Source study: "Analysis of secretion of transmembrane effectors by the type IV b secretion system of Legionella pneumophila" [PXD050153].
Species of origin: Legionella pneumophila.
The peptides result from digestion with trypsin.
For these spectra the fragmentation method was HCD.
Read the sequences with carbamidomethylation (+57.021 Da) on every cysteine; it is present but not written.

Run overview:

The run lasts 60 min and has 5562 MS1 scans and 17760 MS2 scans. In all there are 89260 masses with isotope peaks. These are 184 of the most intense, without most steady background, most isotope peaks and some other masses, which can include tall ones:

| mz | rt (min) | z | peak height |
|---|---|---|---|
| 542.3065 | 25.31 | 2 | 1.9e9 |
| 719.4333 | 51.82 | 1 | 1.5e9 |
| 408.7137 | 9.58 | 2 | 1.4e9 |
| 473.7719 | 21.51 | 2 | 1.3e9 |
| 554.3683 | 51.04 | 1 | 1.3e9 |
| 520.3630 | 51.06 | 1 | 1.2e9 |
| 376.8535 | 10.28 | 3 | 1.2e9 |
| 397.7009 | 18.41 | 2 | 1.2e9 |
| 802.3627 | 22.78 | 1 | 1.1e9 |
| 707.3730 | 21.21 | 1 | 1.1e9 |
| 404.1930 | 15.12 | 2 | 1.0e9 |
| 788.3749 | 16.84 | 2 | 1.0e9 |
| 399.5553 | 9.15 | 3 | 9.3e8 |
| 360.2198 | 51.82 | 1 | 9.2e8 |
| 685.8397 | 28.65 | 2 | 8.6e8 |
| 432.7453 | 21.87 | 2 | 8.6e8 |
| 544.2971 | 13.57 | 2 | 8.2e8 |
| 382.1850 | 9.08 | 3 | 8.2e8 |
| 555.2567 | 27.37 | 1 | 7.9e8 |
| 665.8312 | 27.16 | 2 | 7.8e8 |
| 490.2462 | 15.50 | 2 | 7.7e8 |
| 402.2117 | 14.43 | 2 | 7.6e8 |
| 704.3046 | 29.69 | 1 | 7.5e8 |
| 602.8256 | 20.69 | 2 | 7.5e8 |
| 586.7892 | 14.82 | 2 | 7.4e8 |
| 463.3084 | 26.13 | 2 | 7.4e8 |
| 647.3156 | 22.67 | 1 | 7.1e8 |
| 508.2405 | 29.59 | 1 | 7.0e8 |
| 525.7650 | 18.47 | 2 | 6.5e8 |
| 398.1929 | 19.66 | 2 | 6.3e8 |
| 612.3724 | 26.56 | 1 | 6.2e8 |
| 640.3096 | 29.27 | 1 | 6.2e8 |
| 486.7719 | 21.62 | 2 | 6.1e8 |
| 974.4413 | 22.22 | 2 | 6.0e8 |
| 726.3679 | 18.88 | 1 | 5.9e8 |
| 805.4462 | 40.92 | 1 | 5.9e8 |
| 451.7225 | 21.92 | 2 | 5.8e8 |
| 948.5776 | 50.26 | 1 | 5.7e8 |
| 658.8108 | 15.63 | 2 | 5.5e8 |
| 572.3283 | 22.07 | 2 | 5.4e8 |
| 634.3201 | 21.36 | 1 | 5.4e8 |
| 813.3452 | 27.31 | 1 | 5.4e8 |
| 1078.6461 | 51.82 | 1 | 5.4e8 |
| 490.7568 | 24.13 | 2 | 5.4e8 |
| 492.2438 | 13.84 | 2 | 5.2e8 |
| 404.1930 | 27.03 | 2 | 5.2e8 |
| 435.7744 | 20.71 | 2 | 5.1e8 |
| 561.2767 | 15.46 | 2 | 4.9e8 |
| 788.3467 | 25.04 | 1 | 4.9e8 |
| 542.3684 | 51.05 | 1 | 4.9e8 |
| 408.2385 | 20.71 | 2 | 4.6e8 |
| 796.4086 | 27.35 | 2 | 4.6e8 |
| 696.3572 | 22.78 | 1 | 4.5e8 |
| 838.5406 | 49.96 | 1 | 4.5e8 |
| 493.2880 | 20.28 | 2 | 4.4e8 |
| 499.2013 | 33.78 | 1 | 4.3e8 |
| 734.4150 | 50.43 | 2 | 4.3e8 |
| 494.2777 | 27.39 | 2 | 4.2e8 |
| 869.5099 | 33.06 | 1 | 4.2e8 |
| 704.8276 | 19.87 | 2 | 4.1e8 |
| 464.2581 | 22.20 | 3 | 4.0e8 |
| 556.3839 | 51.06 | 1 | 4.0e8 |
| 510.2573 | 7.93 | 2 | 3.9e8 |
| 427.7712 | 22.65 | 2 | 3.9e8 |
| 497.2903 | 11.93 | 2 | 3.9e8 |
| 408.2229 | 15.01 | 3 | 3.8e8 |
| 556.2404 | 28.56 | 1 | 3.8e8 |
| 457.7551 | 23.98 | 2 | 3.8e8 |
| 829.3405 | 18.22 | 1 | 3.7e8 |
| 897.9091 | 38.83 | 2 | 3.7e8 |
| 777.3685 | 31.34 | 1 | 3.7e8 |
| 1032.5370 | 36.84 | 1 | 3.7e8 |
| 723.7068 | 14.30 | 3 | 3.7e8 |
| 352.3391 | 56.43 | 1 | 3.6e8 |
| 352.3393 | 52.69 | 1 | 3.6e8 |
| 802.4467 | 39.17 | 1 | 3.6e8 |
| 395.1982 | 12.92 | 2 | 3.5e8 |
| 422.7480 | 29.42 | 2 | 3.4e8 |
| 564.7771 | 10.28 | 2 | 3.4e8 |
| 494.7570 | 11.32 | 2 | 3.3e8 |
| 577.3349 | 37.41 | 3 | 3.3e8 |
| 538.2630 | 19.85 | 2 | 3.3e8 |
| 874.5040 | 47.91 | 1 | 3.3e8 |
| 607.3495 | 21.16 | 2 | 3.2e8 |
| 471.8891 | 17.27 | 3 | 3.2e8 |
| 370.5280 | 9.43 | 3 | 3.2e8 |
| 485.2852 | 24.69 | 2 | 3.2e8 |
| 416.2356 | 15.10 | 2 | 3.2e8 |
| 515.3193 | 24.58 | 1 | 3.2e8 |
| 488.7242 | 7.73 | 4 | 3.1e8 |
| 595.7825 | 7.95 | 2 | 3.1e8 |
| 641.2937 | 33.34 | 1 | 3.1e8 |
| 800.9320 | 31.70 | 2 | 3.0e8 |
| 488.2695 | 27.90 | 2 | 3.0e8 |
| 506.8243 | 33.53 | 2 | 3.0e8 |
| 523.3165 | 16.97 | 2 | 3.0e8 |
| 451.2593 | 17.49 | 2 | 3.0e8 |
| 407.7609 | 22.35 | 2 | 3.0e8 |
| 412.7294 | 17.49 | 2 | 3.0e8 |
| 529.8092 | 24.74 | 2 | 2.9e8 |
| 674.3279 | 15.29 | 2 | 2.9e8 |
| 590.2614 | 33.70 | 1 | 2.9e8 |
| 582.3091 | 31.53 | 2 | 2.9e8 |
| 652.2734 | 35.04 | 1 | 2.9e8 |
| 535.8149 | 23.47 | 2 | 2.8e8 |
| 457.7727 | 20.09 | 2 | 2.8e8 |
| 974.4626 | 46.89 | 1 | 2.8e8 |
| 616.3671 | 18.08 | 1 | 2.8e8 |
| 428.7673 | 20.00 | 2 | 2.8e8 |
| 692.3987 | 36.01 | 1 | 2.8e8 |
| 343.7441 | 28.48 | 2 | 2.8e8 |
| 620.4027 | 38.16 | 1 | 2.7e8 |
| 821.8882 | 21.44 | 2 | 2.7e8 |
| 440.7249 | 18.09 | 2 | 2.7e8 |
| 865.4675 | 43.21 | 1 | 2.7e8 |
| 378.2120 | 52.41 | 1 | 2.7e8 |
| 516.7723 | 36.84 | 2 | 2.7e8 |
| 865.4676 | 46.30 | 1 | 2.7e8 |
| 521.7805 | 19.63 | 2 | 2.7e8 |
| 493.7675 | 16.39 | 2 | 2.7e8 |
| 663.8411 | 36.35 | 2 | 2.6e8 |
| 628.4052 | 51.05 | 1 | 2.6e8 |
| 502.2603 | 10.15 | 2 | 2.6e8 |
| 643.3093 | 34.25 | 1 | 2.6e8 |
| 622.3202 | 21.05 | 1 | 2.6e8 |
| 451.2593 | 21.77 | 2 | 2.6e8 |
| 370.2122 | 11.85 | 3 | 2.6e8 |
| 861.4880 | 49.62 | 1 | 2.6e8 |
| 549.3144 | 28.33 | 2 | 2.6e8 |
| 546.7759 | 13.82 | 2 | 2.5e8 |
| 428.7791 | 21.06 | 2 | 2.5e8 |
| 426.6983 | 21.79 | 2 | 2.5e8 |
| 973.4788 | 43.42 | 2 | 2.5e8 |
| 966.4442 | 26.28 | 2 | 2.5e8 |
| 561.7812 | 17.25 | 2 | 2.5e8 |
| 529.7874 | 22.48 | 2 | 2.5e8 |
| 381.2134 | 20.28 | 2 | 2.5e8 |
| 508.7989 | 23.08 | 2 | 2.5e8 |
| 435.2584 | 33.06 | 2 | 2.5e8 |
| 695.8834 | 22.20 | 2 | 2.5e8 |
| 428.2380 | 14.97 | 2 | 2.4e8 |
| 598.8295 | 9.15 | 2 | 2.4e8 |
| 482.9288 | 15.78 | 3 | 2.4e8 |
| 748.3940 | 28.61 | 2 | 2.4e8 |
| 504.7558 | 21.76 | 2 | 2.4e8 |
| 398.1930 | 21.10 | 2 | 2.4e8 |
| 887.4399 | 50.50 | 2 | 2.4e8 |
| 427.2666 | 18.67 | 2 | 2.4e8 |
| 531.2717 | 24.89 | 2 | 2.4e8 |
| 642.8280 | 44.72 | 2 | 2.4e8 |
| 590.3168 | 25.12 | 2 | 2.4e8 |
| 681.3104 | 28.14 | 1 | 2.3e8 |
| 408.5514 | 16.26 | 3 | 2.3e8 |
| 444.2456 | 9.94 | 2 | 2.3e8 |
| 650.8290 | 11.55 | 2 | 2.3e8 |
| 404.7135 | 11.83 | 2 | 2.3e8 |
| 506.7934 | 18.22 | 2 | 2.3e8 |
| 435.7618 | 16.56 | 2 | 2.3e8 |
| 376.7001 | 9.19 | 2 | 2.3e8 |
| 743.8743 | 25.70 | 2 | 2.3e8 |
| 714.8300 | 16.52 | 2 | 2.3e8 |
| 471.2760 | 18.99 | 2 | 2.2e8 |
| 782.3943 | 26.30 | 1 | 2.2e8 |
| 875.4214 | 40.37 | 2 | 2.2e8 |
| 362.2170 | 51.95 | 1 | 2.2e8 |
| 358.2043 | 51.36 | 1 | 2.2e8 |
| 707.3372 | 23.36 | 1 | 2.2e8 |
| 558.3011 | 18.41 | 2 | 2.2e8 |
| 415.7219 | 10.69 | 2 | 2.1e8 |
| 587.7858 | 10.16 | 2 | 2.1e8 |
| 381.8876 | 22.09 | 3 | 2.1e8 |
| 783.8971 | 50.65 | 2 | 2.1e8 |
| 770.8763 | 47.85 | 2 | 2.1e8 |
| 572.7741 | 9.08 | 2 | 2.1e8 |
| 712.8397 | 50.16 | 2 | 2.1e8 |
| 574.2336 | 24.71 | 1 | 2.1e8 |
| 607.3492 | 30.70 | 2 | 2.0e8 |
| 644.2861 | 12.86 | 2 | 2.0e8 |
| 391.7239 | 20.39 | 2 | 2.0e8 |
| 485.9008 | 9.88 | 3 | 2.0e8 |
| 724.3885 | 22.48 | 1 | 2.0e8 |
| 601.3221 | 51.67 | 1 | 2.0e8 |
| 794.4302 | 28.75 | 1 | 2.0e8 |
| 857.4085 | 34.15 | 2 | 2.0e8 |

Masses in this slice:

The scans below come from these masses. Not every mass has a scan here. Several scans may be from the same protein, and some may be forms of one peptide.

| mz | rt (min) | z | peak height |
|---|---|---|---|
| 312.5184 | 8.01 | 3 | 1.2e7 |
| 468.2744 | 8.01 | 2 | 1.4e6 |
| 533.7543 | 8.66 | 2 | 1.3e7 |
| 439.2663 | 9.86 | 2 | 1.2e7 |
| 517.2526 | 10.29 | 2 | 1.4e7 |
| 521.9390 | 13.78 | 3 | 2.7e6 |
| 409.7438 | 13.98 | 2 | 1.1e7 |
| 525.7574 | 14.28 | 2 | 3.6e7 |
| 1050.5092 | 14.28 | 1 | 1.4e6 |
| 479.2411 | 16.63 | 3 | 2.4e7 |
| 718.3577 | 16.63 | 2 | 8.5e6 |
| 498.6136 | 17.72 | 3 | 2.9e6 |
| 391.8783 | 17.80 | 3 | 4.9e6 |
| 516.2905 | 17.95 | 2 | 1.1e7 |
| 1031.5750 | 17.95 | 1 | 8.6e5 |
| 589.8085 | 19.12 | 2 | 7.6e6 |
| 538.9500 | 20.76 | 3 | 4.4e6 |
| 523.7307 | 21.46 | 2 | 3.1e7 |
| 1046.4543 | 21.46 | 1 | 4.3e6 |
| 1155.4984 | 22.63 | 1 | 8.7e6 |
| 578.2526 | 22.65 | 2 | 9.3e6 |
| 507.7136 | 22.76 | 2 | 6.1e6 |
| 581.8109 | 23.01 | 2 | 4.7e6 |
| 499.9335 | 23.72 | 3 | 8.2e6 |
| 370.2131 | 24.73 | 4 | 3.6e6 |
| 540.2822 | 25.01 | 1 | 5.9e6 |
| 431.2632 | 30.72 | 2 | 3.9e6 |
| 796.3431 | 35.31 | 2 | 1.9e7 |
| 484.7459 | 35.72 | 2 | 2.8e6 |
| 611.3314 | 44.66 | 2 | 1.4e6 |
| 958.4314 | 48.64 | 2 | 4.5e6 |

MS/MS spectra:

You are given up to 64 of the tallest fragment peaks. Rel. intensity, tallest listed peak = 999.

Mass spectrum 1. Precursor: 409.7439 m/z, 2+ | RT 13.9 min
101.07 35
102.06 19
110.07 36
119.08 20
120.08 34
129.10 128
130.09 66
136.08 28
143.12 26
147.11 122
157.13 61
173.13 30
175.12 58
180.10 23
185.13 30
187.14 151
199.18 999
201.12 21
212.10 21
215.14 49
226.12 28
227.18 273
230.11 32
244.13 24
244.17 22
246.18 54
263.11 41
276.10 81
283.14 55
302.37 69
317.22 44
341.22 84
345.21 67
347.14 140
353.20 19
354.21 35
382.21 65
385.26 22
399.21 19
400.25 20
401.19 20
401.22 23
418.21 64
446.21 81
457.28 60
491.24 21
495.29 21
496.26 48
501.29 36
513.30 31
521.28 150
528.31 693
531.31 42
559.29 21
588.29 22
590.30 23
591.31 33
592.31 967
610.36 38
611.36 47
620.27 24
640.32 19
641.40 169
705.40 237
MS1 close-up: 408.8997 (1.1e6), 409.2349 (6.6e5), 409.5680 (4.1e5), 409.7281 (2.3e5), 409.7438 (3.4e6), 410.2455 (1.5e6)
Proposed sequence: LLAGM(ox)AVK, high, 99%
From: Lipoprotein-releasing system ATP-binding protein LolD (lolD, Q5ZT78)
Peak annotations:
ion	m/z
a2	199.18
y6	592.31
y6-CH4SO	528.31
b2	227.18
y7	705.40
y7-CH4SO	641.40
y5	521.28
int(AGM(ox)A)	347.14
y1-H2O	129.10
y1	147.11
int(AGM(ox))	276.10
y1-NH3	130.09
int(LA-CO)	157.13
y5-CH4SO	457.28
y2	246.18
y3	317.22
int(LA)	185.13
y4-CH4SO	400.25
y7 2+	353.20

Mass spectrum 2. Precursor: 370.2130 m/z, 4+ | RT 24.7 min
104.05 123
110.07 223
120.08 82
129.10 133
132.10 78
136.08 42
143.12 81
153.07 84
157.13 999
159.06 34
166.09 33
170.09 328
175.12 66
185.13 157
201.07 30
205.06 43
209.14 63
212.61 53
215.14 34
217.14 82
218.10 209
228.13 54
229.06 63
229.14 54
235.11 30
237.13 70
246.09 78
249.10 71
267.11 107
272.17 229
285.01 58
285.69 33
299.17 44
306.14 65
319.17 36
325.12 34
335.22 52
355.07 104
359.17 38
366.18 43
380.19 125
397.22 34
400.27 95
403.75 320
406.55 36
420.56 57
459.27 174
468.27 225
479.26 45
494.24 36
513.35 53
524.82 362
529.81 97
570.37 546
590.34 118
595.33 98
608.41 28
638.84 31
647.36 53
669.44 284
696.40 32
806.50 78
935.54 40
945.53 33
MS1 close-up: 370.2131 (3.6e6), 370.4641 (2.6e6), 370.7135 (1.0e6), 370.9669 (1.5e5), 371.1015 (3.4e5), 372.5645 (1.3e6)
Proposed sequence: AINMLEHVGLKPR, high, 99%
From: Lipoprotein-releasing system ATP-binding protein LolD (lolD, Q5ZT78)
Peak annotations:
ion	m/z
a2	157.13
y5	570.37
y9 2+	524.82
y7 2+	403.75
y6	669.44
y2	272.17
y8 2+	468.27
immonium H	110.07
int(NM-CO)	218.10
y8-H2O 2+	459.27
b2	185.13
int(LEH)	380.19
immonium M	104.05
y10 2+	590.34
int(EH)	267.11
b11-NH3 2+	595.33
y3	400.27
int(NM)	246.09
y7	806.50
int(EH-H2O)	249.10
int(HV)	237.13
y1	175.12
int(HV-CO)	209.14
int(IN)	228.13
y11 2+	647.36
y4	513.35
y6 2+	335.22
int(LEHV)	479.26
b3	299.17
int(EHV)	366.18
y8	935.54
int(INM)	359.17
y5 2+	285.69
y11-NH3 2+	638.84

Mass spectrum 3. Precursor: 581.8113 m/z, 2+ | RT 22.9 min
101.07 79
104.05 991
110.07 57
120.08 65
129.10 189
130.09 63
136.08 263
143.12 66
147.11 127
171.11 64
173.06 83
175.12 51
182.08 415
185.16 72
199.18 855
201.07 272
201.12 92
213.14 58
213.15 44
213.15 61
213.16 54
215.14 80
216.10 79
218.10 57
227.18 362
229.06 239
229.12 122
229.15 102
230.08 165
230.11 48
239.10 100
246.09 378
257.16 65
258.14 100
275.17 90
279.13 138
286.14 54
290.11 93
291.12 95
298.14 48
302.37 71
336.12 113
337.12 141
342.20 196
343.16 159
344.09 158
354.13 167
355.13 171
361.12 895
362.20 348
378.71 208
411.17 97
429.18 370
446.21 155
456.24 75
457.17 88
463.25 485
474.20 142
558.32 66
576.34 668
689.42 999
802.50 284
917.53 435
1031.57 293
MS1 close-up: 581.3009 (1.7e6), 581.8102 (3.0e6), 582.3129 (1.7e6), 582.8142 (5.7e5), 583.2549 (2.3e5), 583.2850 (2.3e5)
Proposed sequence: MNDIILTSQK, high, 99%
From: Lipoprotein-releasing system ATP-binding protein LolD (lolD, Q5ZT78)
Peak annotations:
ion	m/z
y6	689.42
immonium M	104.05
b3	361.12
int(II-CO)	199.18
y5	576.34
y4	463.25
y8	917.53
b2	246.09
int(II)	227.18
y3	362.20
y9	1031.57
y7	802.50
b2-NH3	229.06
int(DII)	342.20
y1-H2O	129.10
int(ND)	230.08
int(NDI)	343.16
b3-NH3	344.09
a4	446.21
b4	474.20
y1	147.11
int(DI)	229.12
y2-NH3	258.14
int(DI-CO)	201.12
y2	275.17
b4-NH3	457.17
int(LT)	215.14
int(SQ)	216.10
immonium Q	101.07
int(NDII)	456.24
y5-H2O	558.32
y2-H2O	257.16
y1-NH3	130.09
a2	218.10

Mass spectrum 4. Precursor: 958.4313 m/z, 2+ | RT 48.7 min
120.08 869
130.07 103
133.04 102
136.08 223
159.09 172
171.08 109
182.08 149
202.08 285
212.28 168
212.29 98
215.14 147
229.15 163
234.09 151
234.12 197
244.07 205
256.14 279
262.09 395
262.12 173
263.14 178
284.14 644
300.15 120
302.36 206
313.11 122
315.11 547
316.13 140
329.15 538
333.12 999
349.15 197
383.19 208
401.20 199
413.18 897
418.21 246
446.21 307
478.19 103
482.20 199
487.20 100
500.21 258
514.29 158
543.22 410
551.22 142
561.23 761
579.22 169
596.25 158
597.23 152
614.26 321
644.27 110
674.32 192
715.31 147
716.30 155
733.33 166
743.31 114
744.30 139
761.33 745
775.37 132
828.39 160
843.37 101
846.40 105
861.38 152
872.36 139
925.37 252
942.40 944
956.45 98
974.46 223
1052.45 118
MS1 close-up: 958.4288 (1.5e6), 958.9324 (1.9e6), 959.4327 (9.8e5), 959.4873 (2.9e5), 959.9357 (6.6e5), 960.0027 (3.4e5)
Proposed sequence: CTAIDITAQPWESNFY, high, 99%
From: DUF4189 domain-containing protein (JBK99_05895, A0A130WTZ6)
Peak annotations:
ion	m/z
b3	333.12
y7	942.40
int(PWE)	413.18
immonium F	120.08
b5	561.23
int(PWESNF)	761.33
int(PW)	284.14
b3-H2O	315.11
y2	329.15
b5-H2O	543.22
b2	262.09
int(PWESN)	614.26
b4	446.21
int(SN)	202.08
int(PW-CO)	256.14
int(PWES)	500.21
y7-NH3	925.37
a4	418.21
b9	974.46
immonium Y	136.08
b2-H2O	244.07
int(TAID)	401.20
int(SNF)	349.15
int(NF-CO)	234.12
b6	674.32
int(NF)	262.12
immonium W	159.09
b8-H2O	828.39
a2	234.09
y1	182.08
int(IT)	215.14
int(WE)	316.13
b7	775.37
int(AID)	300.15
y8-H2O	1052.45
b8	846.40
int(ESNF)	478.19
a1	133.04
b9-H2O	956.45

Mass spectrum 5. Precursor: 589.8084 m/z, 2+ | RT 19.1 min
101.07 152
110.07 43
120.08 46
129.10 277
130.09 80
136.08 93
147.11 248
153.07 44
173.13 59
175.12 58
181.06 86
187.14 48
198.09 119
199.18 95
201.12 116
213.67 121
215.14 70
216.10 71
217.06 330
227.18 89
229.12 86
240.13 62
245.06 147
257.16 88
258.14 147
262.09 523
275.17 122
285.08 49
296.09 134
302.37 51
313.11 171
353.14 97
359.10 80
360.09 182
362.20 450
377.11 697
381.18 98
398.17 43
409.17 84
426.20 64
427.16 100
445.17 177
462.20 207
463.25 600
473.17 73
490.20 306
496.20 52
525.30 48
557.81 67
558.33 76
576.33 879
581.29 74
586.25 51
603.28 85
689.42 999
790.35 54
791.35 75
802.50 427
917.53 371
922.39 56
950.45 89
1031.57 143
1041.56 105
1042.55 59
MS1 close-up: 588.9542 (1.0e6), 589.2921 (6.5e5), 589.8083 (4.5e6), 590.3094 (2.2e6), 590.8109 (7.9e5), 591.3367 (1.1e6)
Compared with scan 3, the neutral mass is about 15.99 Da heavier. Shared peaks include that scan's y2, y3, y4, y5, y6, y7, y8 and y9. Shifted by that mass: that scan's b2 to 262.09, b3 to 377.11, b4 to 490.20.
Proposed sequence: M(ox)NDIILTSQK, high, 99%
From: Lipoprotein-releasing system ATP-binding protein LolD (lolD, Q5ZT78)
Peak annotations:
ion	m/z
y6	689.42
y5	576.33
b3	377.11
y4	463.25
b2	262.09
y3	362.20
y7	802.50
y8	917.53
b4	490.20
y1-H2O	129.10
y1	147.11
a4	462.20
b3-NH3	360.09
b3-CH4SO	313.11
immonium Q	101.07
b2-NH3	245.06
y2-NH3	258.14
y9	1031.57
y2	275.17
b2-CH4SO	198.09
int(DI-CO)	201.12
int(II-CO)	199.18
int(II)	227.18
y2-H2O	257.16
int(DI)	229.12
b5	603.28
b3-H2O	359.10
y1-NH3	130.09
y5-H2O	558.33
prec-NH3 2+	581.29
b4-NH3	473.17
int(SQ)	216.10
int(LT)	215.14
prec-CH4SO 2+	557.81
b4-CH4SO	426.20
b5-NH3	586.25
int(LT-CO)	187.14

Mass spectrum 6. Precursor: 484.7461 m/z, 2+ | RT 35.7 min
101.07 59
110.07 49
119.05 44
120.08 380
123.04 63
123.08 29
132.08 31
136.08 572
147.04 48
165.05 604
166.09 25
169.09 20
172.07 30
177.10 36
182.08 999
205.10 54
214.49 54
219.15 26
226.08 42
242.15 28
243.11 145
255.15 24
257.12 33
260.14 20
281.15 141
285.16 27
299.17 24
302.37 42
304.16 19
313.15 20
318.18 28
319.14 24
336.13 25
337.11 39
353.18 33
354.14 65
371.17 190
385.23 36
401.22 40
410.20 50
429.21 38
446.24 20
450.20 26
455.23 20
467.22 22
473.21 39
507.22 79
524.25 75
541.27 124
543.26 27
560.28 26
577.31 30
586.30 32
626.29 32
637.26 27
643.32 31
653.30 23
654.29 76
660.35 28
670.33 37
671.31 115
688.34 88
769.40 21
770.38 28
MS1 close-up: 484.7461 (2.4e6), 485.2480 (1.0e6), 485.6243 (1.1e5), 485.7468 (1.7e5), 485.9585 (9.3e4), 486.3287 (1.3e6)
Proposed sequence: NQQLGFVY, high, 99%
From: Lipoprotein-releasing system ATP-binding protein LolD (lolD, Q5ZT78)
Peak annotations:
ion	m/z
y1	182.08
immonium Y	136.08
immonium F	120.08
b3	371.17
b2	243.11
y2	281.15
b5	541.27
b6-NH3	671.31
b6	688.34
b5-NH3	524.25
b3-NH3	354.14
immonium Q	101.07
int(GF)	205.10
b2-NH3	226.08
b6-H2O	670.33
int(GF-CO)	177.10
int(QQ)	257.12
int(QL)	242.15
b7-NH3	770.38
a6	660.35
int(LGF)	318.18
int(QLG)	299.17
b4-NH3	467.22
b7-H2O	769.40
int(QLGF)	446.24
int(GFV)	304.16

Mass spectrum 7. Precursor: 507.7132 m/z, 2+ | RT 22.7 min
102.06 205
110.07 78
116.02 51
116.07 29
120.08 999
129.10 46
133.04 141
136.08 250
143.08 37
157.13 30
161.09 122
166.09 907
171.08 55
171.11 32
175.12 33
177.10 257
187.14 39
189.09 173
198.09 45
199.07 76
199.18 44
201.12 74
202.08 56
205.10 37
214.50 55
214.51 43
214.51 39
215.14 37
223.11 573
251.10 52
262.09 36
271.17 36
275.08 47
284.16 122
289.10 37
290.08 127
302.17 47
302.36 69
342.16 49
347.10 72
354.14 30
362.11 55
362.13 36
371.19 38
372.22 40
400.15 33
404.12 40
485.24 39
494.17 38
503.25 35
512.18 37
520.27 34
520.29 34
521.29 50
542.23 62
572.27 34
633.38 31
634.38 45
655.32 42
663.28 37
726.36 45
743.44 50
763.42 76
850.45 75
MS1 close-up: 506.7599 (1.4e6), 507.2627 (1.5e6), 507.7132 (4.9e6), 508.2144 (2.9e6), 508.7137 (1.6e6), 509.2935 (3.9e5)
Proposed sequence: TSISNCEGF, medium, 70% / TSLSNCEGF, very low, 30%
Mass alone cannot separate the I and L versions.
From: DUF4189 domain-containing protein (JBK99_05895, A0A130WTZ6)
Peak annotations under the best match:
ion	m/z
immonium F	120.08
y1	166.09
y2	223.11
immonium E	102.06
b2	189.09
immonium C(cam)	133.04
int(CE)	290.08
b3-H2O	284.16
a2	161.09
int(SI)	201.12
int(CEG)	347.10
int(SN)	202.08
int(SNC)	362.11
b2-H2O	171.08
int(NC)	275.08
b3	302.17
int(NCE)	404.12
b5-H2O	485.24
b4-H2O	371.19
y4-H2O	494.17
b6	663.28
y4	512.18
y2-H2O	205.10
int(CE-CO)	262.09
b5	503.25

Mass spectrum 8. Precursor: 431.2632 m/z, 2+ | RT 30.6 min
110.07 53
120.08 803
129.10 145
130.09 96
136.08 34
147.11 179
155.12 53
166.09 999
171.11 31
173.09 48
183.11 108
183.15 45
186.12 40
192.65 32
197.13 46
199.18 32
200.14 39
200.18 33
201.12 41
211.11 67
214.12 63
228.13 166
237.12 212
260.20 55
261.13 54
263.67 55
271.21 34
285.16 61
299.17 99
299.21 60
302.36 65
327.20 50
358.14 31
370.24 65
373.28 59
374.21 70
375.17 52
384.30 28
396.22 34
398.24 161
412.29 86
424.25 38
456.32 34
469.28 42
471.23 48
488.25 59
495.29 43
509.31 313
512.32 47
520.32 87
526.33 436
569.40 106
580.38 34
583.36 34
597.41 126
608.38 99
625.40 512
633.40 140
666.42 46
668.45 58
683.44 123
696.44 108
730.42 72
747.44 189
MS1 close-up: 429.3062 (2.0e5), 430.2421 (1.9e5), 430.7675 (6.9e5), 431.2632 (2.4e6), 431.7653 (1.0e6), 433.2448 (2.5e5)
Proposed sequence: KVAINVAF, fairly high, 95%
From: DUF4189 domain-containing protein (JBK99_05895, A0A130WTZ6)
Peak annotations:
ion	m/z
y1	166.09
immonium F	120.08
b6	625.40
b5	526.33
b5-NH3	509.31
y2	237.12
int(IN)	228.13
int(VAIN)	398.24
a6	597.41
b7	696.44
b6-NH3	608.38
int(AIN)	299.17
b4	412.29
int(NV)	214.12
int(NVA)	285.16
b3	299.21
a7	668.45
b5 2+	263.67
int(INV)	327.20
int(NV-CO)	186.12
int(IN-CO)	200.14
a3	271.21
a2	200.18
int(VA)	171.11
a4	384.30

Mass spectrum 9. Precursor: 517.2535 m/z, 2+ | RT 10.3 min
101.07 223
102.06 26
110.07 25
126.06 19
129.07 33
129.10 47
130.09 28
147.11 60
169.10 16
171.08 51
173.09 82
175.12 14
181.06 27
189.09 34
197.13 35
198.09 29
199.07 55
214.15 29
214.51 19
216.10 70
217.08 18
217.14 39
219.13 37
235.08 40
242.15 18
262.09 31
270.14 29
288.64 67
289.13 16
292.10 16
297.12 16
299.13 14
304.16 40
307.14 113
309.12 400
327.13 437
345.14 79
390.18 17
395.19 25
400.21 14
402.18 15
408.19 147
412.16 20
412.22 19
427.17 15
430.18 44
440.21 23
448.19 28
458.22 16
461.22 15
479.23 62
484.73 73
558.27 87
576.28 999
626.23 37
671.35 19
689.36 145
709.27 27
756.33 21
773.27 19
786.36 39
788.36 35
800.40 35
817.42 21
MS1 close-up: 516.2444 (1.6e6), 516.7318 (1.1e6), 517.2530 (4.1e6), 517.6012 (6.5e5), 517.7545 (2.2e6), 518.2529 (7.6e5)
Proposed sequence: ESQLPATCK, high, 99%
From: DUF4189 domain-containing protein (JBK99_05895, A0A130WTZ6)
Peak annotations:
ion	m/z
y5	576.28
b3-H2O	327.13
immonium Q	101.07
y3	408.19
y6	689.36
y2	307.14
y5-H2O	558.27
int(AT)	173.09
b3	345.14
int(SQ)	216.10
y5 2+	288.64
y4	479.23
y1	147.11
b2-H2O	199.07
y1-H2O	129.10
int(PATC)	430.18
y7-NH3	800.40
a2	189.09
int(TC)	262.09
int(QL-CO)	214.15
int(SQ-H2O)	198.09
int(PAT)	270.14
y1-NH3	130.09
a1	102.06
b4-H2O	440.21
y7	817.42
y6-H2O	671.35
b2	217.08
int(QL)	242.15
y3-H2O	390.18
b4	458.22
int(PA)	169.10
y2-H2O	289.13
y4-H2O	461.22
y7-H2O 2+	400.21

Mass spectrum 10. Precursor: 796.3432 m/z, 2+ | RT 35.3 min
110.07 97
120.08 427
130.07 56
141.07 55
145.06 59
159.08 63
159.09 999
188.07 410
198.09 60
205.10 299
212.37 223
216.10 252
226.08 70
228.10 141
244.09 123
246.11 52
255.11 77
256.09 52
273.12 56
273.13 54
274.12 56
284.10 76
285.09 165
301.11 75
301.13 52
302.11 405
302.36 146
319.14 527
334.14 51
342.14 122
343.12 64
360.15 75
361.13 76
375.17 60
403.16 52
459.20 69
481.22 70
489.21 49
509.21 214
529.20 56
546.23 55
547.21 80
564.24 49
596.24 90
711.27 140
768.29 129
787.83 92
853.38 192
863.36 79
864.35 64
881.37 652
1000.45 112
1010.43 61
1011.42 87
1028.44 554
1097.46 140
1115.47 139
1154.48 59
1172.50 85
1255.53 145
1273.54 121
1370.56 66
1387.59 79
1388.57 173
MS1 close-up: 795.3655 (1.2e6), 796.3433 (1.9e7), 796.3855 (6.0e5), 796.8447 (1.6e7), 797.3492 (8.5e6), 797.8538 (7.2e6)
Proposed sequence: NEGAHSDGLFSGTNW, high, 99%
From: DUF4189 domain-containing protein (JBK99_05895, A0A130WTZ6)
Peak annotations:
ion	m/z
immonium W	159.09
b9	881.37
b10	1028.44
y2	319.14
immonium F	120.08
y2-NH3	302.11
y1	205.10
a2	216.10
b5	509.21
a9	853.38
b13-H2O	1255.53
int(SGT-H2O)	228.10
b7	711.27
b11-H2O	1097.46
b11	1115.47
b8	768.29
b2	244.09
b13	1273.54
a10	1000.45
immonium H	110.07
prec-NH3 2+	787.83
b6	596.24
b10-NH3	1011.42
b12	1172.50
y5-NH3	547.21
b14	1387.59
b9-H2O	863.36
b3	301.11
int(SGTN)	360.15
a5	481.22
b2-H2O	226.08
y4-H2O	459.20
b14-NH3	1370.56
b9-NH3	864.35
int(GT)	159.08
b10-H2O	1010.43
int(SG)	145.06
b12-H2O	1154.48
a3	273.12
int(GT-H2O)	141.07
y5-H2O	546.23
y2-H2O	301.13
int(SGT)	246.11
y3-NH3	403.16
y5	564.24

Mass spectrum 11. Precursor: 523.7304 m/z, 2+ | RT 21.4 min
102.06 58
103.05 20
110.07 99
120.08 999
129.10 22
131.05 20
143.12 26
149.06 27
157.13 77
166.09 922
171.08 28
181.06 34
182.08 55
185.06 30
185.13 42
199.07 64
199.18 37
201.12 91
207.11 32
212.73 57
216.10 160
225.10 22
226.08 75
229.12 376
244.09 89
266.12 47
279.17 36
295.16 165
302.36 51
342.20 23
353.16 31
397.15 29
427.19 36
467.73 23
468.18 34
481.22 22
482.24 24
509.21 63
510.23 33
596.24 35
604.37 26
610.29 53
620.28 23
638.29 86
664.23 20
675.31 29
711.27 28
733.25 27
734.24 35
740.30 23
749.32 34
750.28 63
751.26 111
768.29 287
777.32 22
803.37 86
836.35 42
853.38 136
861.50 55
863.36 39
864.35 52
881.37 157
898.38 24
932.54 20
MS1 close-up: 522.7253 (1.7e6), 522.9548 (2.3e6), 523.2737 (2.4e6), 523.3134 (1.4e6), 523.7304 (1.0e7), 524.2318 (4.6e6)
Relative to scan 10, this peptide measures about 545.23 Da lighter. The peaks in common include that scan's b2, b5, b6, b7, b8 and b9.
Proposed sequence: NEGAHSDGLF, high, 99%
From: DUF4189 domain-containing protein (JBK99_05895, A0A130WTZ6)
Peak annotations:
ion	m/z
immonium F	120.08
y1	166.09
b8	768.29
a2	216.10
b9	881.37
a9	853.38
b8-NH3	751.26
immonium H	110.07
b2	244.09
y8	803.37
b2-H2O	226.08
b8-H2O	750.28
b5	509.21
immonium E	102.06
b9-NH3	864.35
int(GAH)	266.12
b9-H2O	863.36
y2	279.17
b6	596.24
int(GAHS)	353.16
int(HSDG)	397.15
y6	675.31
b7	711.27
a8	740.30
int(HS)	225.10
a5	481.22

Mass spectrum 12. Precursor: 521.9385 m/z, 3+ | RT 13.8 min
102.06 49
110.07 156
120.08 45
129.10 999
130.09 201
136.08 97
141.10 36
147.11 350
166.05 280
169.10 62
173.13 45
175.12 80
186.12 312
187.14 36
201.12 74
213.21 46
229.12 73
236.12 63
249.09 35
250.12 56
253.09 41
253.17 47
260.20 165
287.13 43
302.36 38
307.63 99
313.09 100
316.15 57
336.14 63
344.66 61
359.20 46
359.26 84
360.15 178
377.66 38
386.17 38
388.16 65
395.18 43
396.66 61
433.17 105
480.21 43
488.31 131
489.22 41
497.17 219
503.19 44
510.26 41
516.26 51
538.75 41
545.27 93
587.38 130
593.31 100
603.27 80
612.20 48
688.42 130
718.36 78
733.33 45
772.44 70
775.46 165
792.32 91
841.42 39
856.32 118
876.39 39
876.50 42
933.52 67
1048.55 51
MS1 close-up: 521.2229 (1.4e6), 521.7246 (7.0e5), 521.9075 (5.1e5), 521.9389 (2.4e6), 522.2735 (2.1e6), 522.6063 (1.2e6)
Proposed sequence: KSYHDGTSTVEVLK, high, 99%
From: Lipoprotein-releasing system ATP-binding protein LolD (lolD, Q5ZT78)
Peak annotations:
ion	m/z
y1-H2O	129.10
y1	147.11
y1-NH3	130.09
y2	260.20
y7	775.46
immonium H	110.07
y4	488.31
y5	587.38
y6	688.42
y11 2+	593.31
b5-NH3 2+	307.63
immonium Y	136.08
y3	359.26
b11 2+	603.27
y13 2+	718.36
int(TV)	201.12
int(VE)	229.12
y9	933.52
int(SYH)	388.16
b6-NH3 2+	336.14
b6 2+	344.66
b5 2+	316.15
b4-NH3 2+	250.12
y10	1048.55
immonium E	102.06
int(TV-CO)	173.13
int(SYHD)	503.19
b7 2+	395.18
b9-H2O 2+	480.21
y8	876.50
int(HD)	253.09
b9 2+	489.22
b10 2+	538.75
b8	876.39
b7-H2O 2+	386.17

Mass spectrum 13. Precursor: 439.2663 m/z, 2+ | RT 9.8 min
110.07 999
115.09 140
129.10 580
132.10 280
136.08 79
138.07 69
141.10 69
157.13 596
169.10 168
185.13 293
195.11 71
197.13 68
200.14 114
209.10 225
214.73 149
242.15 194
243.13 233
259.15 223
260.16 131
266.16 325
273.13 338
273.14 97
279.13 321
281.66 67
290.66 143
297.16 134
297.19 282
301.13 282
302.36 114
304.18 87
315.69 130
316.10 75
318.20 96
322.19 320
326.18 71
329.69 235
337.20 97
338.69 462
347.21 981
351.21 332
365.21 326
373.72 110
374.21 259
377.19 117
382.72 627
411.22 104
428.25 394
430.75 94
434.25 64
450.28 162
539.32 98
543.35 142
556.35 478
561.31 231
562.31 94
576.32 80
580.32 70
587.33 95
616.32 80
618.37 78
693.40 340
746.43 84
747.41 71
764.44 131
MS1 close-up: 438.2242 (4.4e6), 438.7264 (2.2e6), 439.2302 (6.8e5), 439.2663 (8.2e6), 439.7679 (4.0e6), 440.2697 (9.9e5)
Proposed sequence: LAHKPAQL, high, 99%
From: Lipoprotein-releasing system ATP-binding protein LolD (lolD, Q5ZT78)
Peak annotations:
ion	m/z
immonium H	110.07
y6 2+	347.21
y7 2+	382.72
a2	157.13
y5	556.35
y6-NH3 2+	338.69
y4	428.25
y6	693.40
b7-NH3 2+	365.21
int(HK)	266.16
b3	322.19
b2	185.13
int(KPA)	297.19
y1	132.10
y7-NH3 2+	374.21
y2-NH3	243.13
int(AH)	209.10
y2-H2O	242.15
int(PA)	169.10
b4	450.28
int(PAQ)	297.16
y7	764.44
y2	260.16
b7 2+	373.72
y4-NH3	411.22
y5-NH3	539.32
int(AHK)	337.20
prec-NH3 2+	430.75
b3-H2O	304.18
b7	746.43
b6	618.37
y7-NH3	747.41
int(PA-CO)	141.10
int(AHKP)	434.25

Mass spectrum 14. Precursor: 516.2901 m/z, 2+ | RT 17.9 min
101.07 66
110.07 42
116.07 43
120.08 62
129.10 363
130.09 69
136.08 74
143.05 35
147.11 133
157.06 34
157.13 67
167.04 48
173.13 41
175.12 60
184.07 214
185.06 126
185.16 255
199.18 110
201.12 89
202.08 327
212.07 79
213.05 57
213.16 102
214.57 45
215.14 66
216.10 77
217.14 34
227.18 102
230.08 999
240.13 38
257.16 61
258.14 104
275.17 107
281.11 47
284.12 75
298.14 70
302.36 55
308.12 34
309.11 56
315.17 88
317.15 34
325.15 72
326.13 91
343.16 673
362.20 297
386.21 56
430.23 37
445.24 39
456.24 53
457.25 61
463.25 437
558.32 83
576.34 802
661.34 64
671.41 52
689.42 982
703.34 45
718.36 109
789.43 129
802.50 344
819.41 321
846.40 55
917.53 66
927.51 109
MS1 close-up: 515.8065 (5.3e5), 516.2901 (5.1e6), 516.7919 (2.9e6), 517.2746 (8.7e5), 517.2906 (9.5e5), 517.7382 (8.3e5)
Against scan 3, the neutral mass is about 131.04 Da lighter. The peaks in common include that scan's y1, y2, y3, y4, y5, y6, y7 and y8. Moved by the same mass: scan 3's b3 to 230.08 (b2 here), b4 to 343.16 (b3 here).
Proposed sequence: NDIILTSQK, high, 99%
From: Lipoprotein-releasing system ATP-binding protein LolD (lolD, Q5ZT78)
Peak annotations:
ion	m/z
b2	230.08
y6	689.42
y5	576.34
b3	343.16
y4	463.25
y1-H2O	129.10
y7	802.50
a2	202.08
y3	362.20
y1	147.11
int(II-CO)	199.18
y2	275.17
y2-NH3	258.14
int(II)	227.18
b3-NH3	326.13
a3	315.17
y5-H2O	558.32
b2-H2O	212.07
int(SQ)	216.10
b3-H2O	325.15
y1-NH3	130.09
y8	917.53
immonium Q	101.07
int(LT)	215.14
y2-H2O	257.16
b2-NH3	213.05
b4	456.24
y6-H2O	671.41
y4-H2O	445.24
int(LTSQ)	430.23
int(TSQ)	317.15

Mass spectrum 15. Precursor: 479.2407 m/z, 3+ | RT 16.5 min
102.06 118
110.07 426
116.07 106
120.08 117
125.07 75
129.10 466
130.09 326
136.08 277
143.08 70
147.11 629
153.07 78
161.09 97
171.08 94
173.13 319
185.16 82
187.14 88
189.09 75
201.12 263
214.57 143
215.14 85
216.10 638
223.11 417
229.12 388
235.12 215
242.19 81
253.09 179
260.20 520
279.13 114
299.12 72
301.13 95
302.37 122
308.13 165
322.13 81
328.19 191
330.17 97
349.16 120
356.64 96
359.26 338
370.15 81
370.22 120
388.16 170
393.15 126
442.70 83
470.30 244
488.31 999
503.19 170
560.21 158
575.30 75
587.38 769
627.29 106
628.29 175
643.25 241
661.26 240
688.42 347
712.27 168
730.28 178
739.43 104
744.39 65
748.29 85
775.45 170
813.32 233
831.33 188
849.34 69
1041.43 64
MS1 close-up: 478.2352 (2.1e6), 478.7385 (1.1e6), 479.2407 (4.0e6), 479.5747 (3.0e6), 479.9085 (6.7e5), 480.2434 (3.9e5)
Relative to scan 12, this peptide measures about 128.09 Da lighter. The peaks in common include that scan's y1, y2, y3, y4, y5, y6 and y7. Shifted by that mass: scan 12's b8 to 748.29 (b7 here).
Proposed sequence: SYHDGTSTVEVLK, high, 99%
From: Lipoprotein-releasing system ATP-binding protein LolD (lolD, Q5ZT78)
Peak annotations:
ion	m/z
y4	488.31
y5	587.38
y1	147.11
y2	260.20
y1-H2O	129.10
immonium H	110.07
a2	223.11
int(VE)	229.12
y6	688.42
y3	359.26
y1-NH3	130.09
int(TV-CO)	173.13
immonium Y	136.08
int(TV)	201.12
y4-H2O	470.30
b6-H2O	643.25
b6	661.26
int(VEV)	328.19
b8-H2O	831.33
int(HD)	253.09
b7-H2O	730.28
b4	503.19
b3	388.16
y7	775.45
b5	560.21
immonium E	102.06
int(TVE)	330.17
int(TS-CO)	161.09
int(YH)	301.13
int(TS-H2O)	171.08
b7	748.29
b6-H2O 2+	322.13
y2-H2O	242.19
b3-H2O	370.15
int(TS)	189.09
b8	849.34

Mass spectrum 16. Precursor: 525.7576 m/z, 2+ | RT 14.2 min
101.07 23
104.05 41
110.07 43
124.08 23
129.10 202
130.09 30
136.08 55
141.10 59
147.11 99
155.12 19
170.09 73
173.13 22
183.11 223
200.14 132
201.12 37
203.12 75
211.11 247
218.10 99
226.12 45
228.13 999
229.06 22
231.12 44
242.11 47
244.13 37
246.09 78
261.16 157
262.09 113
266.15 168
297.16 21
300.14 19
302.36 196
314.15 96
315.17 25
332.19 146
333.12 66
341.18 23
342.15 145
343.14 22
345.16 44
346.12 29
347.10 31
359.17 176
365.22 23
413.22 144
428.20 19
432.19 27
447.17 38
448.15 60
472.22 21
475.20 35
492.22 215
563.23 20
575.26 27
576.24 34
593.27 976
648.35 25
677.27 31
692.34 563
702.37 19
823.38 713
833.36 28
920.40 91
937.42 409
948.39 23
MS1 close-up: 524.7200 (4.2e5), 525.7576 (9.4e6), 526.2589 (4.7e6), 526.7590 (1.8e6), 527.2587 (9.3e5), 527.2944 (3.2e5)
Proposed sequence: INMVTCANK, high, 99%
From: DUF4189 domain-containing protein (JBK99_05895, A0A130WTZ6)
Peak annotations:
ion	m/z
b2	228.13
y5	593.27
y7	823.38
y6	692.34
y8	937.42
b2-NH3	211.11
int(VT-H2O)	183.11
y4	492.22
y1-H2O	129.10
b3	359.17
y2	261.16
y3	332.19
b3-NH3	342.15
a2	200.14
int(TC)	262.09
int(NM-CO)	218.10
y1	147.11
y8-NH3	920.40
int(NM)	246.09
int(MV-CO)	203.12
int(TCA)	333.12
int(NMV)	345.16
int(MV)	231.12
immonium M	104.05
int(TCAN)	447.17
int(VT)	201.12
y2-NH3	244.13
y4-NH3	475.20
y5-NH3	576.24
y1-NH3	130.09
int(CAN)	346.12
int(VTCA)	432.19
y5-H2O	575.26
y3-NH3	315.17
int(VT-CO)	173.13

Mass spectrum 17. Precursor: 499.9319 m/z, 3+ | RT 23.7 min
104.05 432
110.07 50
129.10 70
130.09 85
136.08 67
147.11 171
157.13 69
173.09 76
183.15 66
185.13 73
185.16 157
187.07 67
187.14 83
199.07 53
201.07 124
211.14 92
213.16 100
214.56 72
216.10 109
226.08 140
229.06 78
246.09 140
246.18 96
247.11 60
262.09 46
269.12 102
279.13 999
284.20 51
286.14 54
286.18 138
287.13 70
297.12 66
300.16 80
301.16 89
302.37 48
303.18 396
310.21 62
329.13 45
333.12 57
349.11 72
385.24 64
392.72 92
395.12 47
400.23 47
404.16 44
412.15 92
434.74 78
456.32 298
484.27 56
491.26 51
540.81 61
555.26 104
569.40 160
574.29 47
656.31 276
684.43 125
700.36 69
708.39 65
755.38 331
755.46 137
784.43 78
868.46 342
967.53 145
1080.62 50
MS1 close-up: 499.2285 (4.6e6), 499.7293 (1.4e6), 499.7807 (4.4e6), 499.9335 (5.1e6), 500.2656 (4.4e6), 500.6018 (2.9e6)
Proposed sequence: MNTALVIVTHDQR, high, 99%
From: Lipoprotein-releasing system ATP-binding protein LolD (lolD, Q5ZT78)
Peak annotations:
ion	m/z
immonium M	104.05
y2	303.18
y7	868.46
y6	755.38
y5	656.31
y8	967.53
b2	246.09
int(TAL)	286.18
y4	555.26
int(NTA-H2O)	269.12
b2-NH3	229.06
y7 2+	434.74
int(NTA)	287.13
int(TALV)	385.24
y9 2+	540.81
y8 2+	484.27
int(ALV)	284.20
immonium H	110.07
y9	1080.62
b3-H2O	329.13

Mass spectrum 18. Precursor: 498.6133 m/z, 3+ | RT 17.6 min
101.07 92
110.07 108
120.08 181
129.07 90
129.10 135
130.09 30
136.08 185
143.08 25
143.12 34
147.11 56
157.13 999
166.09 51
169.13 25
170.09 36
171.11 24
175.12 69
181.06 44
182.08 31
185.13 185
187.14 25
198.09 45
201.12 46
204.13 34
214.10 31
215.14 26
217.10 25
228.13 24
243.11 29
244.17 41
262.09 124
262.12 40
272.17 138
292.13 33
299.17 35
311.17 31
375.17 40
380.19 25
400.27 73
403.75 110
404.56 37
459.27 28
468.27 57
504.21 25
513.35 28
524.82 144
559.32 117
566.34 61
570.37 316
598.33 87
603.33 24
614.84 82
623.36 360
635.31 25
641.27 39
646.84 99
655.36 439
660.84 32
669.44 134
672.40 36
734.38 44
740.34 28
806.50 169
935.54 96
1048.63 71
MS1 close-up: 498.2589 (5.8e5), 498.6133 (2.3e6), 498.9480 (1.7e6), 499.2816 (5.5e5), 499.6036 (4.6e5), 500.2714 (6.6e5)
Relative to scan 2, this peptide measures about 16.00 Da heavier. The peaks in common include that scan's y4, y5, y6, y7, y7 2+, y8, y8 2+ and y9 2+. Moved by the same mass, divided by the ion's charge: that scan's y10 2+ to 598.33, y11 2+ to 655.36.
Proposed sequence: AINM(ox)LEHVGLKPR, high, 99%
From: Lipoprotein-releasing system ATP-binding protein LolD (lolD, Q5ZT78)
Peak annotations:
ion	m/z
a2	157.13
y11 2+	655.36
y11-CH4SO 2+	623.36
y5	570.37
b2	185.13
y7	806.50
y9 2+	524.82
y2	272.17
y6	669.44
int(NM(ox))	262.09
y7 2+	403.75
immonium H	110.07
y11-NH3 2+	646.84
y8	935.54
y10 2+	598.33
y3	400.27
y9	1048.63
y1	175.12
y10-CH4SO 2+	566.34
y8 2+	468.27
int(INM(ox))	375.17
b3	299.17
int(GL-CO)	143.12
y4	513.35
y8-H2O 2+	459.27
int(LEH)	380.19
int(NM(ox)LE)	504.21
int(GL)	171.11
int(IN)	228.13
b11-NH3 2+	603.33

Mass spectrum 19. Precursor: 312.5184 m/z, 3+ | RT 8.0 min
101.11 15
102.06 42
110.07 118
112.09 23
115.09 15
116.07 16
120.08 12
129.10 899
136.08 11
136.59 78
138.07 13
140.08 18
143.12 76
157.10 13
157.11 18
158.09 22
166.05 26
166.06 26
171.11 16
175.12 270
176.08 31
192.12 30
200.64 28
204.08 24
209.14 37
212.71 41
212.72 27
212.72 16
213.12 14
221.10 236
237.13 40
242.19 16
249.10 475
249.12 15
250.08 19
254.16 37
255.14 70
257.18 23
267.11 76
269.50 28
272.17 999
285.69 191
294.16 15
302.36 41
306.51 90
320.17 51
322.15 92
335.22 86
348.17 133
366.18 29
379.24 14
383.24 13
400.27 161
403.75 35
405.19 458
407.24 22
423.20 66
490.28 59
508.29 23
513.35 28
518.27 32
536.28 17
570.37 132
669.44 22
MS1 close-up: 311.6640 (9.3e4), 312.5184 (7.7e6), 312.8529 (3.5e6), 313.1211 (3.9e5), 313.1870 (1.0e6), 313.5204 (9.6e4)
Against scan 2, the neutral mass is about 542.29 Da lighter. Recurring here: that scan's y2, y3, y4, y5, y5 2+, y6, y6 2+ and y7 2+.
Proposed sequence: EHVGLKPR, high, 99%
From: Lipoprotein-releasing system ATP-binding protein LolD (lolD, Q5ZT78)
Peak annotations:
ion	m/z
y2	272.17
int(VG-CO)	129.10
b2-H2O	249.10
b4-H2O	405.19
y1	175.12
y5 2+	285.69
y3	400.27
b3-H2O	348.17
y5	570.37
immonium H	110.07
prec-H2O 3+	306.51
y6 2+	335.22
y2 2+	136.59
b2	267.11
int(GL-CO)	143.12
y2-NH3	255.14
b4	423.20
a1	102.06
int(HV)	237.13
y2-H2O	254.16
int(HV-CO)	209.14
y7 2+	403.75
b5-H2O	518.27
y3-NH3 2+	192.12
b3	366.18
y7 3+	269.50
y3 2+	200.64
y4	513.35
a5	508.29
immonium R-NH3	112.09
y4 2+	257.18
y1-NH3	158.09
y6	669.44
int(HVGL)	407.24
y1-H2O	157.11
b5	536.28
int(LK)	242.19
int(GL)	171.11
immonium K	101.11
int(HVG)	294.16
int(VG)	157.10
y3-NH3	383.24

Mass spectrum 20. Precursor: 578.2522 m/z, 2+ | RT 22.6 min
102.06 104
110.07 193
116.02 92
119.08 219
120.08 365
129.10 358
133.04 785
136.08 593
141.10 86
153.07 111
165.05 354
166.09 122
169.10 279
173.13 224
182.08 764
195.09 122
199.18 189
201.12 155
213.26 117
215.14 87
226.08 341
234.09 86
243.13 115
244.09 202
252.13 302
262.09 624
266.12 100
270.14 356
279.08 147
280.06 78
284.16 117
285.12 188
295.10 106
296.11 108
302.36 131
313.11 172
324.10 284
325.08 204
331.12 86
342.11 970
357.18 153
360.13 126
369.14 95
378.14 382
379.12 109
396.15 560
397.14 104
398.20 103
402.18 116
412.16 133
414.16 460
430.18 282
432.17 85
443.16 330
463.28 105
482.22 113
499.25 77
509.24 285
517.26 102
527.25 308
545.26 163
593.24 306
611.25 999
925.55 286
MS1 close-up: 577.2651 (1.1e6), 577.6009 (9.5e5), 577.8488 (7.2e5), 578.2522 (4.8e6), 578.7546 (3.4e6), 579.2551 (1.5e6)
Proposed sequence: ENSTLPATCY, high, 99%
From: DUF4189 domain-containing protein (JBK99_05895, A0A130WTZ6)
Peak annotations:
ion	m/z
y5	611.25
y2	342.11
immonium C(cam)	133.04
y1	182.08
immonium Y	136.08
b4-H2O	414.16
int(PAT)	270.14
b2-H2O	226.08
y3	443.16
b5-H2O	527.25
y5-H2O	593.24
int(PAT-H2O)	252.13
y2-H2O	324.10
int(PATC)	430.18
b2	244.09
b3-H2O	313.11
b5	545.26
a1	102.06
a5	517.26
b3	331.12
b4	432.17

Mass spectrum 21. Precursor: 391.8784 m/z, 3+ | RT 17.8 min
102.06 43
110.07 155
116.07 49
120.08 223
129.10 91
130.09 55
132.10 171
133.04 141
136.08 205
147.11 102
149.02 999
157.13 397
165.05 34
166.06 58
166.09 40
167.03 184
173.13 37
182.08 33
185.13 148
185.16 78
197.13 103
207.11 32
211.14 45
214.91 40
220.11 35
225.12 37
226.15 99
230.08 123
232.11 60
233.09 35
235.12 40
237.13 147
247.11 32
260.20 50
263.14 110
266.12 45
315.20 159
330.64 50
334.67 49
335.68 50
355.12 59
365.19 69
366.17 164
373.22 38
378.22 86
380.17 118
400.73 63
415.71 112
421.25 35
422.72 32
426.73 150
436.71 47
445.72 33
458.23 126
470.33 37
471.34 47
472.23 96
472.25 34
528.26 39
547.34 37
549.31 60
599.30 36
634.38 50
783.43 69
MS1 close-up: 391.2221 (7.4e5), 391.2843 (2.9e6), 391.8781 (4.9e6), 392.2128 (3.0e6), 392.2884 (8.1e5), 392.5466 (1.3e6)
Proposed sequence: ALVHQPHCVL, fairly high, 95%
From: Lipoprotein-releasing system ATP-binding protein LolD (lolD, Q5ZT78)
Peak annotations:
ion	m/z
a2	157.13
y1	132.10
immonium H	110.07
b2	185.13
immonium C(cam)	133.04
b8 2+	472.23
b7	783.43
b5	549.31
y4	528.26
b4	421.25
y7 2+	445.72

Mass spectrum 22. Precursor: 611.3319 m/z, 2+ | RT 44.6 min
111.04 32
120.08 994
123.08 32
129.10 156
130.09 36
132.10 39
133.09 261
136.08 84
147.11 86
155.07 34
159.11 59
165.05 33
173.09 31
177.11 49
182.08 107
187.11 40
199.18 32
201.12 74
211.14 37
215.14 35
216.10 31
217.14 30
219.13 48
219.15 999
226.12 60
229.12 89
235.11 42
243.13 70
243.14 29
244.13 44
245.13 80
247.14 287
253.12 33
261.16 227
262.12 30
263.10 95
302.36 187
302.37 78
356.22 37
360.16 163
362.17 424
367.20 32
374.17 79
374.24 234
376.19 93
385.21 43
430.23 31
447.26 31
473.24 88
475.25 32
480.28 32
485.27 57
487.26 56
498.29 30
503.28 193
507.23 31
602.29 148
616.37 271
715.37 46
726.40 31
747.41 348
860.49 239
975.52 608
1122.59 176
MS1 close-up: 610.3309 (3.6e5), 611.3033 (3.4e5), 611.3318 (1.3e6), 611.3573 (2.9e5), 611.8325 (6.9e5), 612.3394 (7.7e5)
Proposed sequence: VFDLMLELNK, high, 99%
From: Lipoprotein-releasing system ATP-binding protein LolD (lolD, Q5ZT78)
Peak annotations:
ion	m/z
a2	219.15
immonium F	120.08
y8	975.52
b3	362.17
y6	747.41
b2	247.14
y5	616.37
y7	860.49
y3	374.24
y2	261.16
y4	503.28
y9	1122.59
int(DLM)	360.16
y1-H2O	129.10
int(FD)	263.10
int(FDL)	376.19
int(DL)	229.12
int(DLML)	473.24
y1	147.11
int(LM)	245.13
int(MLE)	374.17
int(DL-CO)	201.12
int(LE)	243.13
y4-H2O	485.27
int(LMLE)	487.26
y2-NH3	244.13
int(FD-CO)	235.11
int(LEL)	356.22
y1-NH3	130.09
int(LE-CO)	215.14
b4	475.25
a4	447.26
int(FDLM)	507.23
int(LM-CO)	217.14
y2-H2O	243.14

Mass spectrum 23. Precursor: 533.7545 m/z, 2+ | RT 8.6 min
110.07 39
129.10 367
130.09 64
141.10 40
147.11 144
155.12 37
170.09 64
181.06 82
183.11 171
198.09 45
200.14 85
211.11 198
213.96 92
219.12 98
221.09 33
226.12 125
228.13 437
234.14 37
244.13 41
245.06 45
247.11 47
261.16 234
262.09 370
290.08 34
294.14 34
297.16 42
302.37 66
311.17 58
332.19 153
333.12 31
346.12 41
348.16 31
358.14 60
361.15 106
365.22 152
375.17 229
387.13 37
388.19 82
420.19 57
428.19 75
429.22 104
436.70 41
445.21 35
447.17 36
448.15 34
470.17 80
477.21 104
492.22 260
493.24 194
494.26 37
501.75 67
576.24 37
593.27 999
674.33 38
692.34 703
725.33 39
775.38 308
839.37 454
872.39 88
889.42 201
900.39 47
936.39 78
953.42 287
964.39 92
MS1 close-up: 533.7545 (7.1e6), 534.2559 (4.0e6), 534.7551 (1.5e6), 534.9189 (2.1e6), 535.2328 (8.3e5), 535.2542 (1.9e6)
Relative to scan 16, the neutral mass is about 15.99 Da heavier. Recurring here: that scan's b2, y1, y2, y3, y4, y5 and y6. Shifted by that mass: scan 16's b3 to 375.17, y7 to 839.37, y8 to 953.42.
Proposed sequence: INM(ox)VTCANK, high, 99%
From: DUF4189 domain-containing protein (JBK99_05895, A0A130WTZ6)
Peak annotations:
ion	m/z
y5	593.27
y6	692.34
y7	839.37
b2	228.13
int(NM(ox))	262.09
y1-H2O	129.10
y7-CH4SO	775.38
y8	953.42
y4	492.22
y2	261.16
b3	375.17
y8-CH4SO	889.42
b2-NH3	211.11
y3	332.19
y1	147.11
int(NM(ox)V)	361.15
y8 2+	477.21
int(M(ox)V-CO)	219.12
a2	200.14
y7-CH4SO 2+	388.19
y8-NH3	936.39
prec-CH4SO 2+	501.75
y1-NH3	130.09
b3-NH3	358.14
b3-CH4SO	311.17
y7 2+	420.19
int(M(ox)V)	247.11
y2-NH3	244.13
int(CAN)	346.12
y6-H2O	674.33
y5-NH3	576.24
int(TCAN)	447.17
y8-CH4SO 2+	445.21
int(TCA)	333.12
int(M(ox)VT)	348.16

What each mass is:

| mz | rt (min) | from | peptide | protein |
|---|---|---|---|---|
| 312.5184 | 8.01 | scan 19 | EHVGLKPR | lolD |
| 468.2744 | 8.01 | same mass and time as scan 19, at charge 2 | EHVGLKPR | lolD |
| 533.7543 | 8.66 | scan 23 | INM(ox)VTCANK | DUF4189 domain-containing protein (A0A130WTZ6) |
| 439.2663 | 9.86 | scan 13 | LAHKPAQL | lolD |
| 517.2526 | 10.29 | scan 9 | ESQLPATCK | DUF4189 domain-containing protein (A0A130WTZ6) |
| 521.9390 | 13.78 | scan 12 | KSYHDGTSTVEVLK | lolD |
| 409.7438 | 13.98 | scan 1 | LLAGM(ox)AVK | lolD |
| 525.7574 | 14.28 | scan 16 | INMVTCANK | DUF4189 domain-containing protein (A0A130WTZ6) |
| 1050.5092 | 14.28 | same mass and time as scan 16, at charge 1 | INMVTCANK | DUF4189 domain-containing protein (A0A130WTZ6) |
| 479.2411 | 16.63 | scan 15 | SYHDGTSTVEVLK | lolD |
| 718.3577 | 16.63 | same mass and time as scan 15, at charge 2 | SYHDGTSTVEVLK | lolD |
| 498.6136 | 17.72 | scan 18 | AINM(ox)LEHVGLKPR | lolD |
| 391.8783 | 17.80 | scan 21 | ALVHQPHCVL | lolD |
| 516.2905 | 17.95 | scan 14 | NDIILTSQK | lolD |
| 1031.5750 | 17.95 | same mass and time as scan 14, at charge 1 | NDIILTSQK | lolD |
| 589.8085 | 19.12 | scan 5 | M(ox)NDIILTSQK | lolD |
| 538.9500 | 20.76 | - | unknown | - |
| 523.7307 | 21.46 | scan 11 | NEGAHSDGLF | DUF4189 domain-containing protein (A0A130WTZ6) |
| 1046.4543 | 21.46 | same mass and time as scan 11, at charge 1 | NEGAHSDGLF | DUF4189 domain-containing protein (A0A130WTZ6) |
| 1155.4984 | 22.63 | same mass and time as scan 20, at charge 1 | ENSTLPATCY | DUF4189 domain-containing protein (A0A130WTZ6) |
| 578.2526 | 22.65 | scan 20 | ENSTLPATCY | DUF4189 domain-containing protein (A0A130WTZ6) |
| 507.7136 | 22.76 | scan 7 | TSISNCEGF (I or L uncertain) | DUF4189 domain-containing protein (A0A130WTZ6) |
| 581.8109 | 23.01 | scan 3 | MNDIILTSQK | lolD |
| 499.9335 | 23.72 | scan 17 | MNTALVIVTHDQR | lolD |
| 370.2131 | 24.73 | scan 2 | AINMLEHVGLKPR | lolD |
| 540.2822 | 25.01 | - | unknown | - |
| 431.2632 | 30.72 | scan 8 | KVAINVAF | DUF4189 domain-containing protein (A0A130WTZ6) |
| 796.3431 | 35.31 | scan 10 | NEGAHSDGLFSGTNW | DUF4189 domain-containing protein (A0A130WTZ6) |
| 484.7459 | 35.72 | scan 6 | NQQLGFVY | lolD |
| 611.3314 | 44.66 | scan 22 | VFDLMLELNK | lolD |
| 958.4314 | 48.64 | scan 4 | CTAIDITAQPWESNFY | DUF4189 domain-containing protein (A0A130WTZ6) |

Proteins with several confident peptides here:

- Scans 1, 2, 3, 5, 6, 12, 13, 14, 15, 17, 18, 19, 21 and 22: 12 peptides of Lipoprotein-releasing system ATP-binding protein LolD (lolD, Q5ZT78). These scans cover residues 1-10, 13-26, 86-93, 113-120, 126-146, 159-168, 184-193 and 195-207 of its 227 residues.
- Scans 4, 7, 8, 9, 10, 11, 16, 20 and 23: 8 peptides of DUF4189 domain-containing protein (JBK99_05895, A0A130WTZ6). These scans cover residues 51-58, 64-81, 93-108 and 124-157 of its 157 residues.